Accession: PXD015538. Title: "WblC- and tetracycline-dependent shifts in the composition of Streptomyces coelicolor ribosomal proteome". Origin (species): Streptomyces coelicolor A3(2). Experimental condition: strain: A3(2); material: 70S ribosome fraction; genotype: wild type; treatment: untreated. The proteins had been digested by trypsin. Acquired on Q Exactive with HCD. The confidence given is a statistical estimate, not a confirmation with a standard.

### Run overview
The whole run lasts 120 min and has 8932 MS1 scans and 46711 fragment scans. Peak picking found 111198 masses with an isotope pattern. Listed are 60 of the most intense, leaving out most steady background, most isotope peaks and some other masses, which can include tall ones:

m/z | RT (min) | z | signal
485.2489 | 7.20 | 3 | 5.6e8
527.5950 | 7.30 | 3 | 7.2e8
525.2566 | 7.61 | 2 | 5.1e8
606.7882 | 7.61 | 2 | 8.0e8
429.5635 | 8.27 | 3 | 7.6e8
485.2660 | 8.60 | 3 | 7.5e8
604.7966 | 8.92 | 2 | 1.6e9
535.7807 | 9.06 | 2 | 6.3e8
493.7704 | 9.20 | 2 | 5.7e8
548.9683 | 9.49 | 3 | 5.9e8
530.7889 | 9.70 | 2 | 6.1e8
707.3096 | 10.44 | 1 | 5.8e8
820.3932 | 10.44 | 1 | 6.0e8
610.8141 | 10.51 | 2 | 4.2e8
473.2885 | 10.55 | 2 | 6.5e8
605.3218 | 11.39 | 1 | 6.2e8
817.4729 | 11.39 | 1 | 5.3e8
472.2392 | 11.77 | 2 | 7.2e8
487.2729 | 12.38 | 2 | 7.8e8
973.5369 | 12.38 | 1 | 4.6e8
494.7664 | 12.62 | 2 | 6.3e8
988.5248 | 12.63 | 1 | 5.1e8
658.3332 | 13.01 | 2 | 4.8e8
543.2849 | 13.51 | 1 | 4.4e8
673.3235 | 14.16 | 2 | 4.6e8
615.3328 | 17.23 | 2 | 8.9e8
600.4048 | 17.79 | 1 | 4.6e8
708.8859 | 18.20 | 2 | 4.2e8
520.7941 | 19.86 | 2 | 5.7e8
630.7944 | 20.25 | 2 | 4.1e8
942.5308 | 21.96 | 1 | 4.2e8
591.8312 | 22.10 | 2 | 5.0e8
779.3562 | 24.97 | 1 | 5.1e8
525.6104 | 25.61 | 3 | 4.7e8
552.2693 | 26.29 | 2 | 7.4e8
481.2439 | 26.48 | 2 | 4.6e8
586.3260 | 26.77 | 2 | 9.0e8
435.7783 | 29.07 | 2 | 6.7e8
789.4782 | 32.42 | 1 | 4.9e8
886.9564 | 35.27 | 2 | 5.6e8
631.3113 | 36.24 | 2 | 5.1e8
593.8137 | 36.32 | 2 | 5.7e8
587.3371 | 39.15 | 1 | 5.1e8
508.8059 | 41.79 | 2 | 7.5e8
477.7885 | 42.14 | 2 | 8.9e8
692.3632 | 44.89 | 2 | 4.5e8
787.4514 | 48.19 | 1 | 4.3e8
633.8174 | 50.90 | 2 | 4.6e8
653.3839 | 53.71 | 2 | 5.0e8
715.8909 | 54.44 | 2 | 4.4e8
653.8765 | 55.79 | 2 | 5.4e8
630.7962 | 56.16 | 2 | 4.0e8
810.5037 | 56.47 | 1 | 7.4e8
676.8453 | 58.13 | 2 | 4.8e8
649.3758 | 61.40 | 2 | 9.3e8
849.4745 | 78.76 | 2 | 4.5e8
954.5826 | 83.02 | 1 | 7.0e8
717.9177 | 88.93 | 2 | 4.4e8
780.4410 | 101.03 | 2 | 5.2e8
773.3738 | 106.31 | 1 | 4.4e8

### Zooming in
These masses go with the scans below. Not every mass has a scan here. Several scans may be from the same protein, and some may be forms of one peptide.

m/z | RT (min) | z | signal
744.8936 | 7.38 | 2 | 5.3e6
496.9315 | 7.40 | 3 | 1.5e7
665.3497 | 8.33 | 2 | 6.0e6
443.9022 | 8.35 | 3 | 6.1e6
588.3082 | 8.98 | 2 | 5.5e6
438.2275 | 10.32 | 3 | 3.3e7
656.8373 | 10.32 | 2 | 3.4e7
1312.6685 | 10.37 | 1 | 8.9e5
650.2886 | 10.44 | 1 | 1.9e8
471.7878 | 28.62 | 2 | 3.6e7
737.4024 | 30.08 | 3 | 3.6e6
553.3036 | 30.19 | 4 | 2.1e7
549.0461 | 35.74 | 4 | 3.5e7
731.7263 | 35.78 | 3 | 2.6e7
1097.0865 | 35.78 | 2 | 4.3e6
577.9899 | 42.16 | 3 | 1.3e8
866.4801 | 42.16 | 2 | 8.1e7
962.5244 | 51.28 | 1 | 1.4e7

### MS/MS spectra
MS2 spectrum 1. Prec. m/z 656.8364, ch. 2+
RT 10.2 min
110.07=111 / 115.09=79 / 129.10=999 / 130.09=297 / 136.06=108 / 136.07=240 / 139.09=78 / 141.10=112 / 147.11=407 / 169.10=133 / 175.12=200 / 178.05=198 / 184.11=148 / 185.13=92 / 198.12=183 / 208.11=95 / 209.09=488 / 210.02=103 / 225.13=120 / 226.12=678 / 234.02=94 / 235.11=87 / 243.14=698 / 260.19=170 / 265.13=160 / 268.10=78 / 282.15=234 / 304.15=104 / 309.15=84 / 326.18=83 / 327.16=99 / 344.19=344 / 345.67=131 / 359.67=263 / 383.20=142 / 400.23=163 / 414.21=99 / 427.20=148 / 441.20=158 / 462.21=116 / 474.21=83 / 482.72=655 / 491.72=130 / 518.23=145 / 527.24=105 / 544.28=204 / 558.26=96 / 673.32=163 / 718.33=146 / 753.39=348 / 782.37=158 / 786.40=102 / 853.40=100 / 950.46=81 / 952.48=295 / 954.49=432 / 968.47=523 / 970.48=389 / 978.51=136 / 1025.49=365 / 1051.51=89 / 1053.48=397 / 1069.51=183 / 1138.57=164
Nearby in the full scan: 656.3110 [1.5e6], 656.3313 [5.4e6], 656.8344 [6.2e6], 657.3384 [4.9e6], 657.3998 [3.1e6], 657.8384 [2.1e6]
Assigned peaks: y1 +K at 147.11; y2 +I at 260.19; b4 at 462.21; b6 +QQ at 718.33; b6^2+ at 359.67; b7^2+ +Y at 441.20; b8^2+ +T at 491.72; b9 +A at 1053.48; b9^2+ at 527.24; y1-H2O at 129.10; y1-NH3 at 130.09; b8-H2O^2+ at 482.72; b9-H2O^2+ at 518.23; a9 at 1025.49; imm H at 110.07; imm Y at 136.07
Proposed peptides: {"[Gln->pyro-Glu]-QGHRQQYTAIK": "99%"}
Protein: Large ribosomal subunit protein bL21 (rplU, Q9L1I0)

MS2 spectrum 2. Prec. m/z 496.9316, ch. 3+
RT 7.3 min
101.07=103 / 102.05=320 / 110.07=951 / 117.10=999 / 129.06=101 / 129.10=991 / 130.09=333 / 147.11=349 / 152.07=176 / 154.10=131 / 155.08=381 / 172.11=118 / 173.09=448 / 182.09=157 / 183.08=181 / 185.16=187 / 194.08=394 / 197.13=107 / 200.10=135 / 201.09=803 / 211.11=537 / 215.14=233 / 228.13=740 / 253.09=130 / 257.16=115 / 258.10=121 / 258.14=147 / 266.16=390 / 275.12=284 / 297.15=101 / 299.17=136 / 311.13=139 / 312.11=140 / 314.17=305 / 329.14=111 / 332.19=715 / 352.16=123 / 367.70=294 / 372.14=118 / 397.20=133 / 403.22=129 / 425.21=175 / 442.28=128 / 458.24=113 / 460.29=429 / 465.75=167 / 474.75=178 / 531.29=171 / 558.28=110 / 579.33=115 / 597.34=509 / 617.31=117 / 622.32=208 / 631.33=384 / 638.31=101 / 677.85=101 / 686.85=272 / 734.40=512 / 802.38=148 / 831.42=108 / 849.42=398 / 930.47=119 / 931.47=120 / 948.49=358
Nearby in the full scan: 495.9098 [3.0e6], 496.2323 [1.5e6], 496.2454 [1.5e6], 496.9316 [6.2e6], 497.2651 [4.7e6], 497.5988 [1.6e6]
Assigned peaks: y1 +K at 147.11; y3 +GQ at 332.19; y4 +K at 460.29; y5 +H at 597.34; y6 +H at 734.40; y6^2+ at 367.70; y7 +D at 849.42; y8 +V at 948.49; y8^2+ at 474.75; y9^2+ +I at 531.29; y11^2+ +AE at 631.33; b2 +VQ at 228.13; b3 +A at 299.17; y1-H2O at 129.10; y1-NH3 at 130.09; y2-H2O at 257.16; y2-NH3 at 258.14; y4-H2O at 442.28; y7-H2O at 831.42; y8-NH3 at 931.47; y8-H2O^2+ at 465.75; y11-H2O^2+ at 622.32; y12-NH3^2+ at 686.85; b2-NH3 at 211.11; int QA-CO at 172.11; int AE-CO at 173.09; int AE-H2O at 183.08; int QA at 200.10; int AE at 201.09; int DH at 253.09; int HK at 266.16; int HH at 275.12; int QAE-H2O at 311.13; int AEI at 314.17; int QAE at 329.14; int VDH at 352.16; int HHK at 403.22; imm Q at 101.07; imm E at 102.05; imm H at 110.07
Proposed peptides: {"VQAEIVDHHKGQK": "99%"}
Protein: Large ribosomal subunit protein bL21 (rplU, Q9L1I0)

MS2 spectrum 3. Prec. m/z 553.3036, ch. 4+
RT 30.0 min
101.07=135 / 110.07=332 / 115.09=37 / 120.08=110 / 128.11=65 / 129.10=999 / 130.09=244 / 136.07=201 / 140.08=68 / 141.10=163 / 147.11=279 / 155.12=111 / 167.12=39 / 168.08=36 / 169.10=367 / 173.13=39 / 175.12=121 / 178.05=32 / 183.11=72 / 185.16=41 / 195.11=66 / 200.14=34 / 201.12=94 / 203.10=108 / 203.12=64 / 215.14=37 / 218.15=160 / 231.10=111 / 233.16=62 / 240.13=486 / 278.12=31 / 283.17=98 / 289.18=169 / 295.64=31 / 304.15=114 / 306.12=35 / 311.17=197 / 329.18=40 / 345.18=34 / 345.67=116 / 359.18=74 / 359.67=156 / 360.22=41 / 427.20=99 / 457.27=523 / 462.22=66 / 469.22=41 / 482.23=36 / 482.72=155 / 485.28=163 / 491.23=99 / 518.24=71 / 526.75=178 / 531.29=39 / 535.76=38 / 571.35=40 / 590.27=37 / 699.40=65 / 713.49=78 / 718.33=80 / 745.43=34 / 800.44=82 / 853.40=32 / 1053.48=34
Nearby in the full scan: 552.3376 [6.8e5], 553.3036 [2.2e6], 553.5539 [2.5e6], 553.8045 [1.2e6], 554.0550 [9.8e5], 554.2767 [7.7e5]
Assigned peaks: y1 +K at 147.11; y2 +A at 218.15; y3 +A at 289.18; y4 +A at 360.22; y5 +P at 457.27; y7 +EI at 699.40; y8 +T at 800.44; b5^2+ at 304.15; b9^2+ at 535.76; y1-H2O at 129.10; y1-NH3 at 130.09; y2-H2O at 200.14; y2-NH3 at 201.12; b2-H2O at 168.08; b3-NH3 at 306.12; b4-NH3 at 462.22; b5-NH3 at 590.27; b5-NH3^2+ at 295.64; b6-NH3 at 718.33; b6-H2O^2+ at 359.18; b6-NH3^2+ at 359.67; b8-H2O^2+ at 491.23; b9-NH3 at 1053.48; b9-H2O^2+ at 526.75; a1 at 101.07; int PA-CO at 141.10; int PA at 169.10; int TE-CO at 203.10; int TE at 231.10; int PAA at 240.13; int PAAA at 311.17; imm H at 110.07; imm Y at 136.07
Proposed peptides: {"QGHRQQYTAIKVTEIPAAAK": "90%"}
Protein: Large ribosomal subunit protein bL21 (rplU, Q9L1I0)

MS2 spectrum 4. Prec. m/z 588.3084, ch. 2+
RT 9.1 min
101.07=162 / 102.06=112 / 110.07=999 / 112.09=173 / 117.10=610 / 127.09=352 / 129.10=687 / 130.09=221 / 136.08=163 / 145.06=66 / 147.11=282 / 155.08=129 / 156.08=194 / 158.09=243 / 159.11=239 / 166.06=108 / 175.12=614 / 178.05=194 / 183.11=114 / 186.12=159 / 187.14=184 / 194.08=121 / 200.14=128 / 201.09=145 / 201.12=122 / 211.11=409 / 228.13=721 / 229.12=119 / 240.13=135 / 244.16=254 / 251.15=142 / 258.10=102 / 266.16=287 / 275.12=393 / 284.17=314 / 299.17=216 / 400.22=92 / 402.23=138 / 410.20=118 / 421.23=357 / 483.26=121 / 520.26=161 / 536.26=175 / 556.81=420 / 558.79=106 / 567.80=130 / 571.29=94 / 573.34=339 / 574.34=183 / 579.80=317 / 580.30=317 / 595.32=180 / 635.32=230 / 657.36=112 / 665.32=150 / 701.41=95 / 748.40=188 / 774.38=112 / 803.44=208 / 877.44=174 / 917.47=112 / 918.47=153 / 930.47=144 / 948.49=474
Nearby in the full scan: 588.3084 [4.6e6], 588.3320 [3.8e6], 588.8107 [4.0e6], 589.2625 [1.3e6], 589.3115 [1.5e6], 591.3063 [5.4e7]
Relative to scan 2, this peptide measures about 313.17 Da lighter. The peaks in common include scan 2's b2, b3 and y1. Moved by the same mass: that scan's y5 to 284.17 (y2 here), y6 to 421.23 (y3 here), y7 to 536.26 (y4 here), y8 to 635.32 (y5 here).
Assigned peaks: y1 +K at 147.11; y2 +H at 284.17; y3 +H at 421.23; y4 +D at 536.26; y5 +V at 635.32; y6 +I at 748.40; y7 +E at 877.44; y8 +A at 948.49; b2 +VQ at 228.13; b3 +A at 299.17; y1-H2O at 129.10; y1-NH3 at 130.09; y2-H2O at 266.16; y8-H2O at 930.47; b2-NH3 at 211.11; b4-H2O at 410.20; a2 at 200.14; imm Q at 101.07; imm E at 102.06; imm H at 110.07
Proposed peptides: {"VQAEIVDHHK": "99%"}
Protein: Large ribosomal subunit protein bL21 (rplU, Q9L1I0)

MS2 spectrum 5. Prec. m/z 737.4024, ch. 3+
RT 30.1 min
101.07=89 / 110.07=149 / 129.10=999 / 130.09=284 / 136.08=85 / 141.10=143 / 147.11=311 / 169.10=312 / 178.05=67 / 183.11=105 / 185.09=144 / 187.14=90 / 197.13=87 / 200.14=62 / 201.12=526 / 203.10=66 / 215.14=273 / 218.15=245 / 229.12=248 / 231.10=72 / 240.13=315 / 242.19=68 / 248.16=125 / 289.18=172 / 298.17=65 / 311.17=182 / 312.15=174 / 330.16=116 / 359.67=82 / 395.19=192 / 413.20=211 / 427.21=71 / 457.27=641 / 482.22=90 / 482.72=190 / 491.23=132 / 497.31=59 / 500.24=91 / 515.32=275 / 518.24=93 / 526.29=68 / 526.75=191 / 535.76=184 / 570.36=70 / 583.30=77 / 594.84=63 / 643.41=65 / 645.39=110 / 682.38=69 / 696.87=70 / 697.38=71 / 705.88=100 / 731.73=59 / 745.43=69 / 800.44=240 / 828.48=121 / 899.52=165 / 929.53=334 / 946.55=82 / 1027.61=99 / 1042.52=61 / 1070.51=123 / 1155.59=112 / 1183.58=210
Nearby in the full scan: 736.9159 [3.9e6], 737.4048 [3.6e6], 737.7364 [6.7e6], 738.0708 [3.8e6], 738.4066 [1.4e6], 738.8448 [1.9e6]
Same neutral mass as scan 3, in a different charge state and at about the same time. Recurring here: that scan's b9^2+, y1, y2, y3, y5 and y8.
Assigned peaks: y1 +K at 147.11; y2 +A at 218.15; y3 +A at 289.18; y5 +PA at 457.27; y6 +I at 570.36; y8 +TE at 800.44; y9 +V at 899.52; y10 +K at 1027.61; b8^2+ at 500.24; b9 +A at 1070.51; b9^2+ at 535.76; b10 +I at 1183.58; b12^2+ +KV at 705.88; y1-H2O at 129.10; y1-NH3 at 130.09; y2-H2O at 200.14; y2-NH3 at 201.12; b6-NH3^2+ at 359.67; b8-H2O^2+ at 491.23; b9-H2O^2+ at 526.75; b12-H2O^2+ at 696.87; b12-NH3^2+ at 697.38; a1 at 101.07; a10 at 1155.59; precursor-NH3^3+ at 731.73; int PA-CO at 141.10; int PA at 169.10; int TE-CO at 203.10; int TE at 231.10; int PAA at 240.13; int IK at 242.19; int PAAA at 311.17; imm H at 110.07; imm Y at 136.08
Proposed peptides: {"QGHRQQYTAIKVTEIPAAAK": "99%"}
Protein: Large ribosomal subunit protein bL21 (rplU, Q9L1I0)
Likely interfering peptide: DLTTITGQKPAVTK (2+), giving b2 at 229.12; y2 at 248.16; b3 at 330.16; y5 at 515.32; y6 at 643.41; y9 at 929.53

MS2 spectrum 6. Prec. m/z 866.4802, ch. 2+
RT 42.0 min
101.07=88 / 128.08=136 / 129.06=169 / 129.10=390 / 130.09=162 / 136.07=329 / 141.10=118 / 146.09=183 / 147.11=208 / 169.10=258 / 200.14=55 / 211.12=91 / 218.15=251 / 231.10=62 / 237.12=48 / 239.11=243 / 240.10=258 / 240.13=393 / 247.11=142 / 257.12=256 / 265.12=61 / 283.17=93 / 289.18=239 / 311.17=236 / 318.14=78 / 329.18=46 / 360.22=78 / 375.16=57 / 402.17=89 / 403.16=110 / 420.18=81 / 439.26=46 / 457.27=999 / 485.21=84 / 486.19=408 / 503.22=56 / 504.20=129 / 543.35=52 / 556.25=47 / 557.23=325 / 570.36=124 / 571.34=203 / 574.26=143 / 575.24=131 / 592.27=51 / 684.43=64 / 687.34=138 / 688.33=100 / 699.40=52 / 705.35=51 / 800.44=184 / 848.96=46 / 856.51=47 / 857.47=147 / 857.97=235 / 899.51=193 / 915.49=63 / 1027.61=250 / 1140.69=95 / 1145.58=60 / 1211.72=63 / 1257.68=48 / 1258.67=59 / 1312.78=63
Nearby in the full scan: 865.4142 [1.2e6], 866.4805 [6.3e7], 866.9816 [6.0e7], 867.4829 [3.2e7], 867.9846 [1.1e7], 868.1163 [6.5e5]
Compared with scan 3, the neutral mass is about 478.24 Da lighter. Shared peaks include scan 3's y1, y2, y3, y4, y5, y7 and y8.
Assigned peaks: y1 +K at 147.11; y2 +A at 218.15; y3 +A at 289.18; y4 +A at 360.22; y5 +P at 457.27; y6 +I at 570.36; y7 +E at 699.40; y8 +T at 800.44; y9 +V at 899.51; y10 +K at 1027.61; y11 +I at 1140.69; y12 +A at 1211.72; y13 +T at 1312.78; b2 +QQ at 257.12; b3 +Y at 420.18; b5 +TA at 592.27; b6 +I at 705.35; y1-H2O at 129.10; y1-NH3 at 130.09; y2-H2O at 200.14; b2-H2O at 239.11; b2-NH3 at 240.10; b3-H2O at 402.17; b3-NH3 at 403.16; b4-H2O at 503.22; b4-NH3 at 504.20; b5-H2O at 574.26; b5-NH3 at 575.24; b6-H2O at 687.34; b8-NH3 at 915.49; b10-NH3 at 1145.58; b11-H2O at 1257.68; a1 at 101.07; precursor-H2O^2+ at 857.47; precursor-NH3^2+ at 857.97; int PA-CO at 141.10; int PA at 169.10; int TE at 231.10; int YT-CO at 237.12; int PAA at 240.13; int YT-H2O at 247.11; int YT at 265.12; int PAAA at 311.17; imm Y at 136.07; b11-H2O 13C at 1258.67
Proposed peptides: {"QQYTAIKVTEIPAAAK": "99%"}
Protein: Large ribosomal subunit protein bL21 (rplU, Q9L1I0)

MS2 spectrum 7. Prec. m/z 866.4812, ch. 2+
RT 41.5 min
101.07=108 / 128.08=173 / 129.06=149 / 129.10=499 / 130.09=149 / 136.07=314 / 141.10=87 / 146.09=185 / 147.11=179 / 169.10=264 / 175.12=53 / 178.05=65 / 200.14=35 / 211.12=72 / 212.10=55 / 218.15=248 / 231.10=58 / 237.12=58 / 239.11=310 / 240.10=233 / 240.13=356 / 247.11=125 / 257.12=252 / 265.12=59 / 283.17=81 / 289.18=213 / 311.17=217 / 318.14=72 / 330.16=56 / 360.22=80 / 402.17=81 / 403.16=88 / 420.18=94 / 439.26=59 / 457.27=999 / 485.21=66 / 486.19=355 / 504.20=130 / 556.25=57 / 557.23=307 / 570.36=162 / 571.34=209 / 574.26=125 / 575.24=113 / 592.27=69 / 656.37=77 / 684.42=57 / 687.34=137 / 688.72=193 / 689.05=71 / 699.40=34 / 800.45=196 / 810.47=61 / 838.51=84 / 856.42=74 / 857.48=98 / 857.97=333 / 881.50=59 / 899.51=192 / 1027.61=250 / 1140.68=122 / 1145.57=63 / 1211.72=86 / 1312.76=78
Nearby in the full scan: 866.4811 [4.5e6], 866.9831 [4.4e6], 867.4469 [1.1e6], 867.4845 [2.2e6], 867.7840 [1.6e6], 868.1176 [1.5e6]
The same precursor as scan 6. Recurring here: that scan's y6, y7, y8, y9, y10, y11, y12 and y13.
Assigned peaks: y1 +K at 147.11; y2 +A at 218.15; y3 +A at 289.18; y4 +A at 360.22; y5 +P at 457.27; y6 +I at 570.36; y7 +E at 699.40; y8 +T at 800.45; y9 +V at 899.51; y10 +K at 1027.61; y11 +I at 1140.68; y12 +A at 1211.72; y13 +T at 1312.76; b2 +QQ at 257.12; b3 +Y at 420.18; b5 +TA at 592.27; y1-H2O at 129.10; y1-NH3 at 130.09; y2-H2O at 200.14; y9-H2O at 881.50; b2-H2O at 239.11; b2-NH3 at 240.10; b3-H2O at 402.17; b3-NH3 at 403.16; b4-NH3 at 504.20; b5-H2O at 574.26; b5-NH3 at 575.24; b6-H2O at 687.34; b10-NH3 at 1145.57; a1 at 101.07; precursor-H2O^2+ at 857.48; precursor-NH3^2+ at 857.97; int PA-CO at 141.10; int PA at 169.10; int TE at 231.10; int YT-CO at 237.12; int PAA at 240.13; int YT-H2O at 247.11; int YT at 265.12; int PAAA at 311.17; int VTE at 330.16; imm Y at 136.07
Proposed peptides: {"QQYTAIKVTEIPAAAK": "99%"}
Protein: Large ribosomal subunit protein bL21 (rplU, Q9L1I0)

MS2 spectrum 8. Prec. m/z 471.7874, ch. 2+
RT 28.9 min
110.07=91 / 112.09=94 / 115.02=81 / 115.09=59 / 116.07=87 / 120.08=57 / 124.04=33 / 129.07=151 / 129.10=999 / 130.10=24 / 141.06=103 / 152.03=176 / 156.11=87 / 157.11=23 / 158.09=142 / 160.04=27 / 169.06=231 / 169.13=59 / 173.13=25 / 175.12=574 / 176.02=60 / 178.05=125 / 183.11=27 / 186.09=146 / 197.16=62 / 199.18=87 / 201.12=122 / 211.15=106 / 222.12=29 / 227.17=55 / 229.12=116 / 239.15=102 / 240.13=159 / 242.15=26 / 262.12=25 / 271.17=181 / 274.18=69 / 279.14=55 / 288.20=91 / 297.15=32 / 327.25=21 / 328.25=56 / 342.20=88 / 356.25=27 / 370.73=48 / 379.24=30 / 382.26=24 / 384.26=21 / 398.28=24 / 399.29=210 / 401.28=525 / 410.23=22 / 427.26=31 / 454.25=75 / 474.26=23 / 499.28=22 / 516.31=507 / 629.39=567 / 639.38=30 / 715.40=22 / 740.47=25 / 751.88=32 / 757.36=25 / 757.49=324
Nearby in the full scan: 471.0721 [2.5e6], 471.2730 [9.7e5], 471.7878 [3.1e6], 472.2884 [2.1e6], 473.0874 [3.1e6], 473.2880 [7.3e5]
Assigned peaks: y1 +R at 175.12; y2 +L at 288.20; y3 +I at 401.28; y4 +D at 516.31; y5 +I at 629.39; y6 +K at 757.49; y6^2+ at 379.24; b2 +GQ at 186.09; b4 +KI at 427.26; y1-H2O at 157.11; y2-NH3 at 271.17; y3-NH3 at 384.26; y4-NH3 at 499.28; y6-NH3 at 740.47; y6-NH3^2+ at 370.73; b2-NH3 at 169.06; b3-NH3 at 297.15; b4-NH3 at 410.23; a2 at 158.09; int IL-CO at 199.18; int ID-CO at 201.12; int IL at 227.17; int ID at 229.12; int IDI at 342.20; imm R-NH3 at 112.09
Proposed peptides: {"GQKIDILR": "99%"}
Protein: Large ribosomal subunit protein bL21 (rplU, Q9L1I0)

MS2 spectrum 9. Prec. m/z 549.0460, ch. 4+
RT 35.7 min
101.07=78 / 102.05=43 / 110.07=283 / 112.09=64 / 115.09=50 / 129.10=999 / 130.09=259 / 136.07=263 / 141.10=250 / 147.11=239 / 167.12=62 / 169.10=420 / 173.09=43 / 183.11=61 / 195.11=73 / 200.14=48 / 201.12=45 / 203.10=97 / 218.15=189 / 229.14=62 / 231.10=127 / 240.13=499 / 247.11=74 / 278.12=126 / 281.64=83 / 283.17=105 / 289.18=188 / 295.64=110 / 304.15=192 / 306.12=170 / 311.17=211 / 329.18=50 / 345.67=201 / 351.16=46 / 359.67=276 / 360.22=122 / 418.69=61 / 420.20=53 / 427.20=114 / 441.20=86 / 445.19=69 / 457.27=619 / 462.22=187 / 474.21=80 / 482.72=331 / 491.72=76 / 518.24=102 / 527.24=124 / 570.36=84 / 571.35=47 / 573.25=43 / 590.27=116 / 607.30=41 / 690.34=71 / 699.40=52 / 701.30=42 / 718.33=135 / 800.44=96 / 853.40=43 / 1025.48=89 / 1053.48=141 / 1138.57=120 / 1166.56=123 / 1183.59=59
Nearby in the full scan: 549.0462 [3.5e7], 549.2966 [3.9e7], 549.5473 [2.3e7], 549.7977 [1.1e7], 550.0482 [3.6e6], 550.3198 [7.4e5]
Compared with scan 3, this peptide measures about 17.03 Da lighter. The peaks in common include that scan's y1, y2, y3, y4, y5, y7 and y8. Moved by the same mass, divided by the ion's charge: scan 3's b5^2+ to 295.64, b9^2+ to 527.24.
Assigned peaks: y1 +K at 147.11; y2 +A at 218.15; y3 +A at 289.18; y4 +A at 360.22; y5 +P at 457.27; y5^2+ at 229.14; y6 +I at 570.36; y7 +E at 699.40; y8 +T at 800.44; b3 +[Gln->pyro-Glu]-QGH at 306.12; b4 +R at 462.22; b5 +Q at 590.27; b5^2+ at 295.64; b6 +Q at 718.33; b6^2+ at 359.67; b7^2+ +Y at 441.20; b8^2+ +T at 491.72; b9 +A at 1053.48; b9^2+ at 527.24; b10 +I at 1166.56; y1-H2O at 129.10; y1-NH3 at 130.09; y2-H2O at 200.14; y2-NH3 at 201.12; b4-NH3 at 445.19; b5-NH3 at 573.25; b6-NH3 at 701.30; b6-NH3^2+ at 351.16; b8-H2O^2+ at 482.72; b9-H2O^2+ at 518.24; a3 at 278.12; a6 at 690.34; a9 at 1025.48; a10 at 1138.57; int PA-CO at 141.10; int PA at 169.10; int TA at 173.09; int TE-CO at 203.10; int TE at 231.10; int PAA at 240.13; int PAAA at 311.17; imm Q at 101.07; imm E at 102.05; imm H at 110.07; imm R-NH3 at 112.09; imm Y at 136.07
Proposed peptides: {"[Gln->pyro-Glu]-QGHRQQYTAIKVTEIPAAAK": "99%"}
Protein: Large ribosomal subunit protein bL21 (rplU, Q9L1I0)

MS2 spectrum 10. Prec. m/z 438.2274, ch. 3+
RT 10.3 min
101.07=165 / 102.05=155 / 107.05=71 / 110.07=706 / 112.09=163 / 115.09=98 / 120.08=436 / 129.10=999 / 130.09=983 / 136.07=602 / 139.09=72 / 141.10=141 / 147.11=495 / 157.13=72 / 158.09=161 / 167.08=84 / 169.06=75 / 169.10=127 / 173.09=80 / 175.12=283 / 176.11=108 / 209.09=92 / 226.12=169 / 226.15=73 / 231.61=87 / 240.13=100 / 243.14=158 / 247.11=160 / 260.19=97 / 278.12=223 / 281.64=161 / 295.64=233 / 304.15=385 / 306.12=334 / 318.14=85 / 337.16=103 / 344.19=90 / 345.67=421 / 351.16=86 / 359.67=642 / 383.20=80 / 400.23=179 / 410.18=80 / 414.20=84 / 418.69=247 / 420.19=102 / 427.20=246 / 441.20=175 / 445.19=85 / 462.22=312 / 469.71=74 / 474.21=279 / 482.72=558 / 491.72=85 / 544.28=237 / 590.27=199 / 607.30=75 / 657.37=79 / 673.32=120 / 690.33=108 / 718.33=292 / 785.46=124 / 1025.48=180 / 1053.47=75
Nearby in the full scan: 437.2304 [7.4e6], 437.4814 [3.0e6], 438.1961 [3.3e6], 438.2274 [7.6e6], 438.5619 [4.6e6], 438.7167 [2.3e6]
The same neutral mass as scan 1, at another charge and at about the same time. Recurring here: that scan's b4, b6, b6^2+, b7^2+, b8^2+, b9, y1 and y2.
Assigned peaks: y1 +K at 147.11; y2 +I at 260.19; b2 +[Gln->pyro-Glu]-QG at 169.06; b3 +H at 306.12; b4 +R at 462.22; b4^2+ at 231.61; b5 +Q at 590.27; b5^2+ at 295.64; b6 +Q at 718.33; b6^2+ at 359.67; b7^2+ +Y at 441.20; b8^2+ +T at 491.72; b9 +A at 1053.47; y1-H2O at 129.10; y1-NH3 at 130.09; b4-NH3 at 445.19; b6-NH3^2+ at 351.16; b8-H2O^2+ at 482.72; a3 at 278.12; a6 at 690.33; a9 at 1025.48; int TA at 173.09; imm Q at 101.07; imm H at 110.07; imm R-NH3 at 112.09; imm Y at 136.07
Proposed peptides: {"[Gln->pyro-Glu]-QGHRQQYTAIK": "99%"}
Protein: Large ribosomal subunit protein bL21 (rplU, Q9L1I0)

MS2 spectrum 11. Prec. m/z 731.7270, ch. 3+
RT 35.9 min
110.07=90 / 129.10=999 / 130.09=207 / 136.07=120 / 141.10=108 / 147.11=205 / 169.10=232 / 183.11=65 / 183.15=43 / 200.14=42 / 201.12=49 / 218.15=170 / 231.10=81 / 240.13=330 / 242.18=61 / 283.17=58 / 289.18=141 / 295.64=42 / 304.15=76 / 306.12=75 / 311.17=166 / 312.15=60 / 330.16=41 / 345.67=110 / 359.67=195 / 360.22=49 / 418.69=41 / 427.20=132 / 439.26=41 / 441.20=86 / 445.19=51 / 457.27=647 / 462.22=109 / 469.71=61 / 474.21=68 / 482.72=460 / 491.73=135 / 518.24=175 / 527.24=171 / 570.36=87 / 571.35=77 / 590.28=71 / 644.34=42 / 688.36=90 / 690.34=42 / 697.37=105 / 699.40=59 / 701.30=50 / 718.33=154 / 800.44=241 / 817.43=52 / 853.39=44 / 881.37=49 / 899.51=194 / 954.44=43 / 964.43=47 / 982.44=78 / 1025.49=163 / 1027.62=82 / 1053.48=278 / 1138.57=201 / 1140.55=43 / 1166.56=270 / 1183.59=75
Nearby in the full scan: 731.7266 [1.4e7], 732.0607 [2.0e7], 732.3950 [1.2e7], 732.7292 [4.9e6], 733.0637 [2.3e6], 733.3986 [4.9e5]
The same neutral mass as scan 9, at another charge and at about the same time. Shared peaks include that scan's y1, y2, y3, y4, y5, y6, y7 and y8.
Assigned peaks: y1 +K at 147.11; y2 +A at 218.15; y3 +A at 289.18; y4 +A at 360.22; y5 +P at 457.27; y6 +I at 570.36; y7 +E at 699.40; y8 +T at 800.44; y9 +V at 899.51; b3 +[Gln->pyro-Glu]-QGH at 306.12; b4 +R at 462.22; b5 +Q at 590.28; b5^2+ at 295.64; b6 +Q at 718.33; b6^2+ at 359.67; b7^2+ +Y at 441.20; b8 +T at 982.44; b8^2+ at 491.73; b9 +A at 1053.48; b9^2+ at 527.24; b10 +I at 1166.56; b12^2+ +KV at 697.37; y1-H2O at 129.10; y1-NH3 at 130.09; y2-H2O at 200.14; y2-NH3 at 201.12; b4-NH3 at 445.19; b6-NH3 at 701.30; b8-H2O at 964.43; b8-H2O^2+ at 482.72; b9-H2O^2+ at 518.24; b12-H2O^2+ at 688.36; a6 at 690.34; a8 at 954.44; a9 at 1025.49; a10 at 1138.57; int PA-CO at 141.10; int PA at 169.10; int TE at 231.10; int PAA at 240.13; int IK at 242.18; int PAAA at 311.17; int VTE at 330.16; imm H at 110.07; imm Y at 136.07
Proposed peptides: {"[Gln->pyro-Glu]-QGHRQQYTAIKVTEIPAAAK": "99%"}
Protein: Large ribosomal subunit protein bL21 (rplU, Q9L1I0)

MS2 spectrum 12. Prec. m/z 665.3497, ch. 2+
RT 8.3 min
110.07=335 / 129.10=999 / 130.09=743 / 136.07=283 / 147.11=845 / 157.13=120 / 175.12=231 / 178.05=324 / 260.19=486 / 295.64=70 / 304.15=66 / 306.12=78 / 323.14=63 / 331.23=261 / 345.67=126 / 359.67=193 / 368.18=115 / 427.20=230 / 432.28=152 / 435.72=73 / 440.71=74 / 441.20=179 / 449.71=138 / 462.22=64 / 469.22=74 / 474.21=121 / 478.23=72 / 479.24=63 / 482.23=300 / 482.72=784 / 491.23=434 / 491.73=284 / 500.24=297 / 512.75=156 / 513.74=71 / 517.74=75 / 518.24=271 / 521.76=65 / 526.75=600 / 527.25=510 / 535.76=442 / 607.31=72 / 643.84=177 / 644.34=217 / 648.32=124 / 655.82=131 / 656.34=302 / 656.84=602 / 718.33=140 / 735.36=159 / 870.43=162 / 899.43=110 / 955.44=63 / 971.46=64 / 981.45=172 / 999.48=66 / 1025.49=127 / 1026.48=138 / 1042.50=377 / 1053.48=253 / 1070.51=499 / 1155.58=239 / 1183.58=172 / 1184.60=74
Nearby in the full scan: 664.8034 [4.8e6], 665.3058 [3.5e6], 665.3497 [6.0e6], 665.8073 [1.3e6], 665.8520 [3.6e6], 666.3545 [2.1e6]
Relative to scan 10, the neutral mass is about 17.02 Da heavier. Shared peaks include scan 10's y1 and y2. Moved by the same mass, divided by the ion's charge: scan 10's b3 to 323.14, b4 to 479.24, b5 to 607.31, b5^2+ to 304.15, b6 to 735.36.
Assigned peaks: y1 +K at 147.11; y2 +I at 260.19; y3 +A at 331.23; y4 +T at 432.28; b3 +QGH at 323.14; b4 +R at 479.24; b5 +Q at 607.31; b5^2+ at 304.15; b6 +Q at 735.36; b6^2+ at 368.18; b7^2+ +Y at 449.71; b8 +T at 999.48; b8^2+ at 500.24; b9 +A at 1070.51; b9^2+ at 535.76; b10 +I at 1183.58; y1-H2O at 129.10; y1-NH3 at 130.09; y10-NH3 at 1184.60; b3-NH3 at 306.12; b4-NH3 at 462.22; b5-NH3^2+ at 295.64; b6-NH3 at 718.33; b6-NH3^2+ at 359.67; b7-H2O^2+ at 440.71; b7-NH3^2+ at 441.20; b8-H2O at 981.45; b8-H2O^2+ at 491.23; b8-NH3^2+ at 491.73; b9-NH3 at 1053.48; b9-H2O^2+ at 526.75; b9-NH3^2+ at 527.25; precursor-H2O^2+ at 656.34; precursor-NH3^2+ at 656.84; imm H at 110.07; imm Y at 136.07
Proposed peptides: {"QGHRQQYTAIK": "99%"}
Protein: Large ribosomal subunit protein bL21 (rplU, Q9L1I0)

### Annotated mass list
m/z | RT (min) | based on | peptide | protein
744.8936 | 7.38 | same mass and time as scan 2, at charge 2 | VQAEIVDHHKGQK | rplU
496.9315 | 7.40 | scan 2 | VQAEIVDHHKGQK | rplU
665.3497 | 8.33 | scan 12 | QGHRQQYTAIK | rplU
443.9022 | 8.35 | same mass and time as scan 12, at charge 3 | QGHRQQYTAIK | rplU
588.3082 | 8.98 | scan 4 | VQAEIVDHHK | rplU
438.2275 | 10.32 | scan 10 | [Gln->pyro-Glu]-QGHRQQYTAIK | rplU
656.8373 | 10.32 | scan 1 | [Gln->pyro-Glu]-QGHRQQYTAIK | rplU
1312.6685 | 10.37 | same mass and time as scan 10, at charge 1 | [Gln->pyro-Glu]-QGHRQQYTAIK | rplU
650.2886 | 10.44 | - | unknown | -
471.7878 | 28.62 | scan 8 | GQKIDILR | rplU
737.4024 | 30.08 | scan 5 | QGHRQQYTAIKVTEIPAAAK | rplU
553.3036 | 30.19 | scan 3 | QGHRQQYTAIKVTEIPAAAK | rplU
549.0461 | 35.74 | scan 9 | [Gln->pyro-Glu]-QGHRQQYTAIKVTEIPAAAK | rplU
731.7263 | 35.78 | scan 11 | [Gln->pyro-Glu]-QGHRQQYTAIKVTEIPAAAK | rplU
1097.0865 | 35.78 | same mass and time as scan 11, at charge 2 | [Gln->pyro-Glu]-QGHRQQYTAIKVTEIPAAAK | rplU
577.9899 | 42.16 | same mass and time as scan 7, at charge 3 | QQYTAIKVTEIPAAAK | rplU
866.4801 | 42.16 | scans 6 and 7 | QQYTAIKVTEIPAAAK | rplU
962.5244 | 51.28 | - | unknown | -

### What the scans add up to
- Scans 1, 2, 3, 4, 5, 6, 7, 8, 9, 10, 11 and 12: 6 peptides of Large ribosomal subunit protein bL21 (rplU, Q9L1I0). These scans cover residues 59-76 and 87-106 of its 106 residues.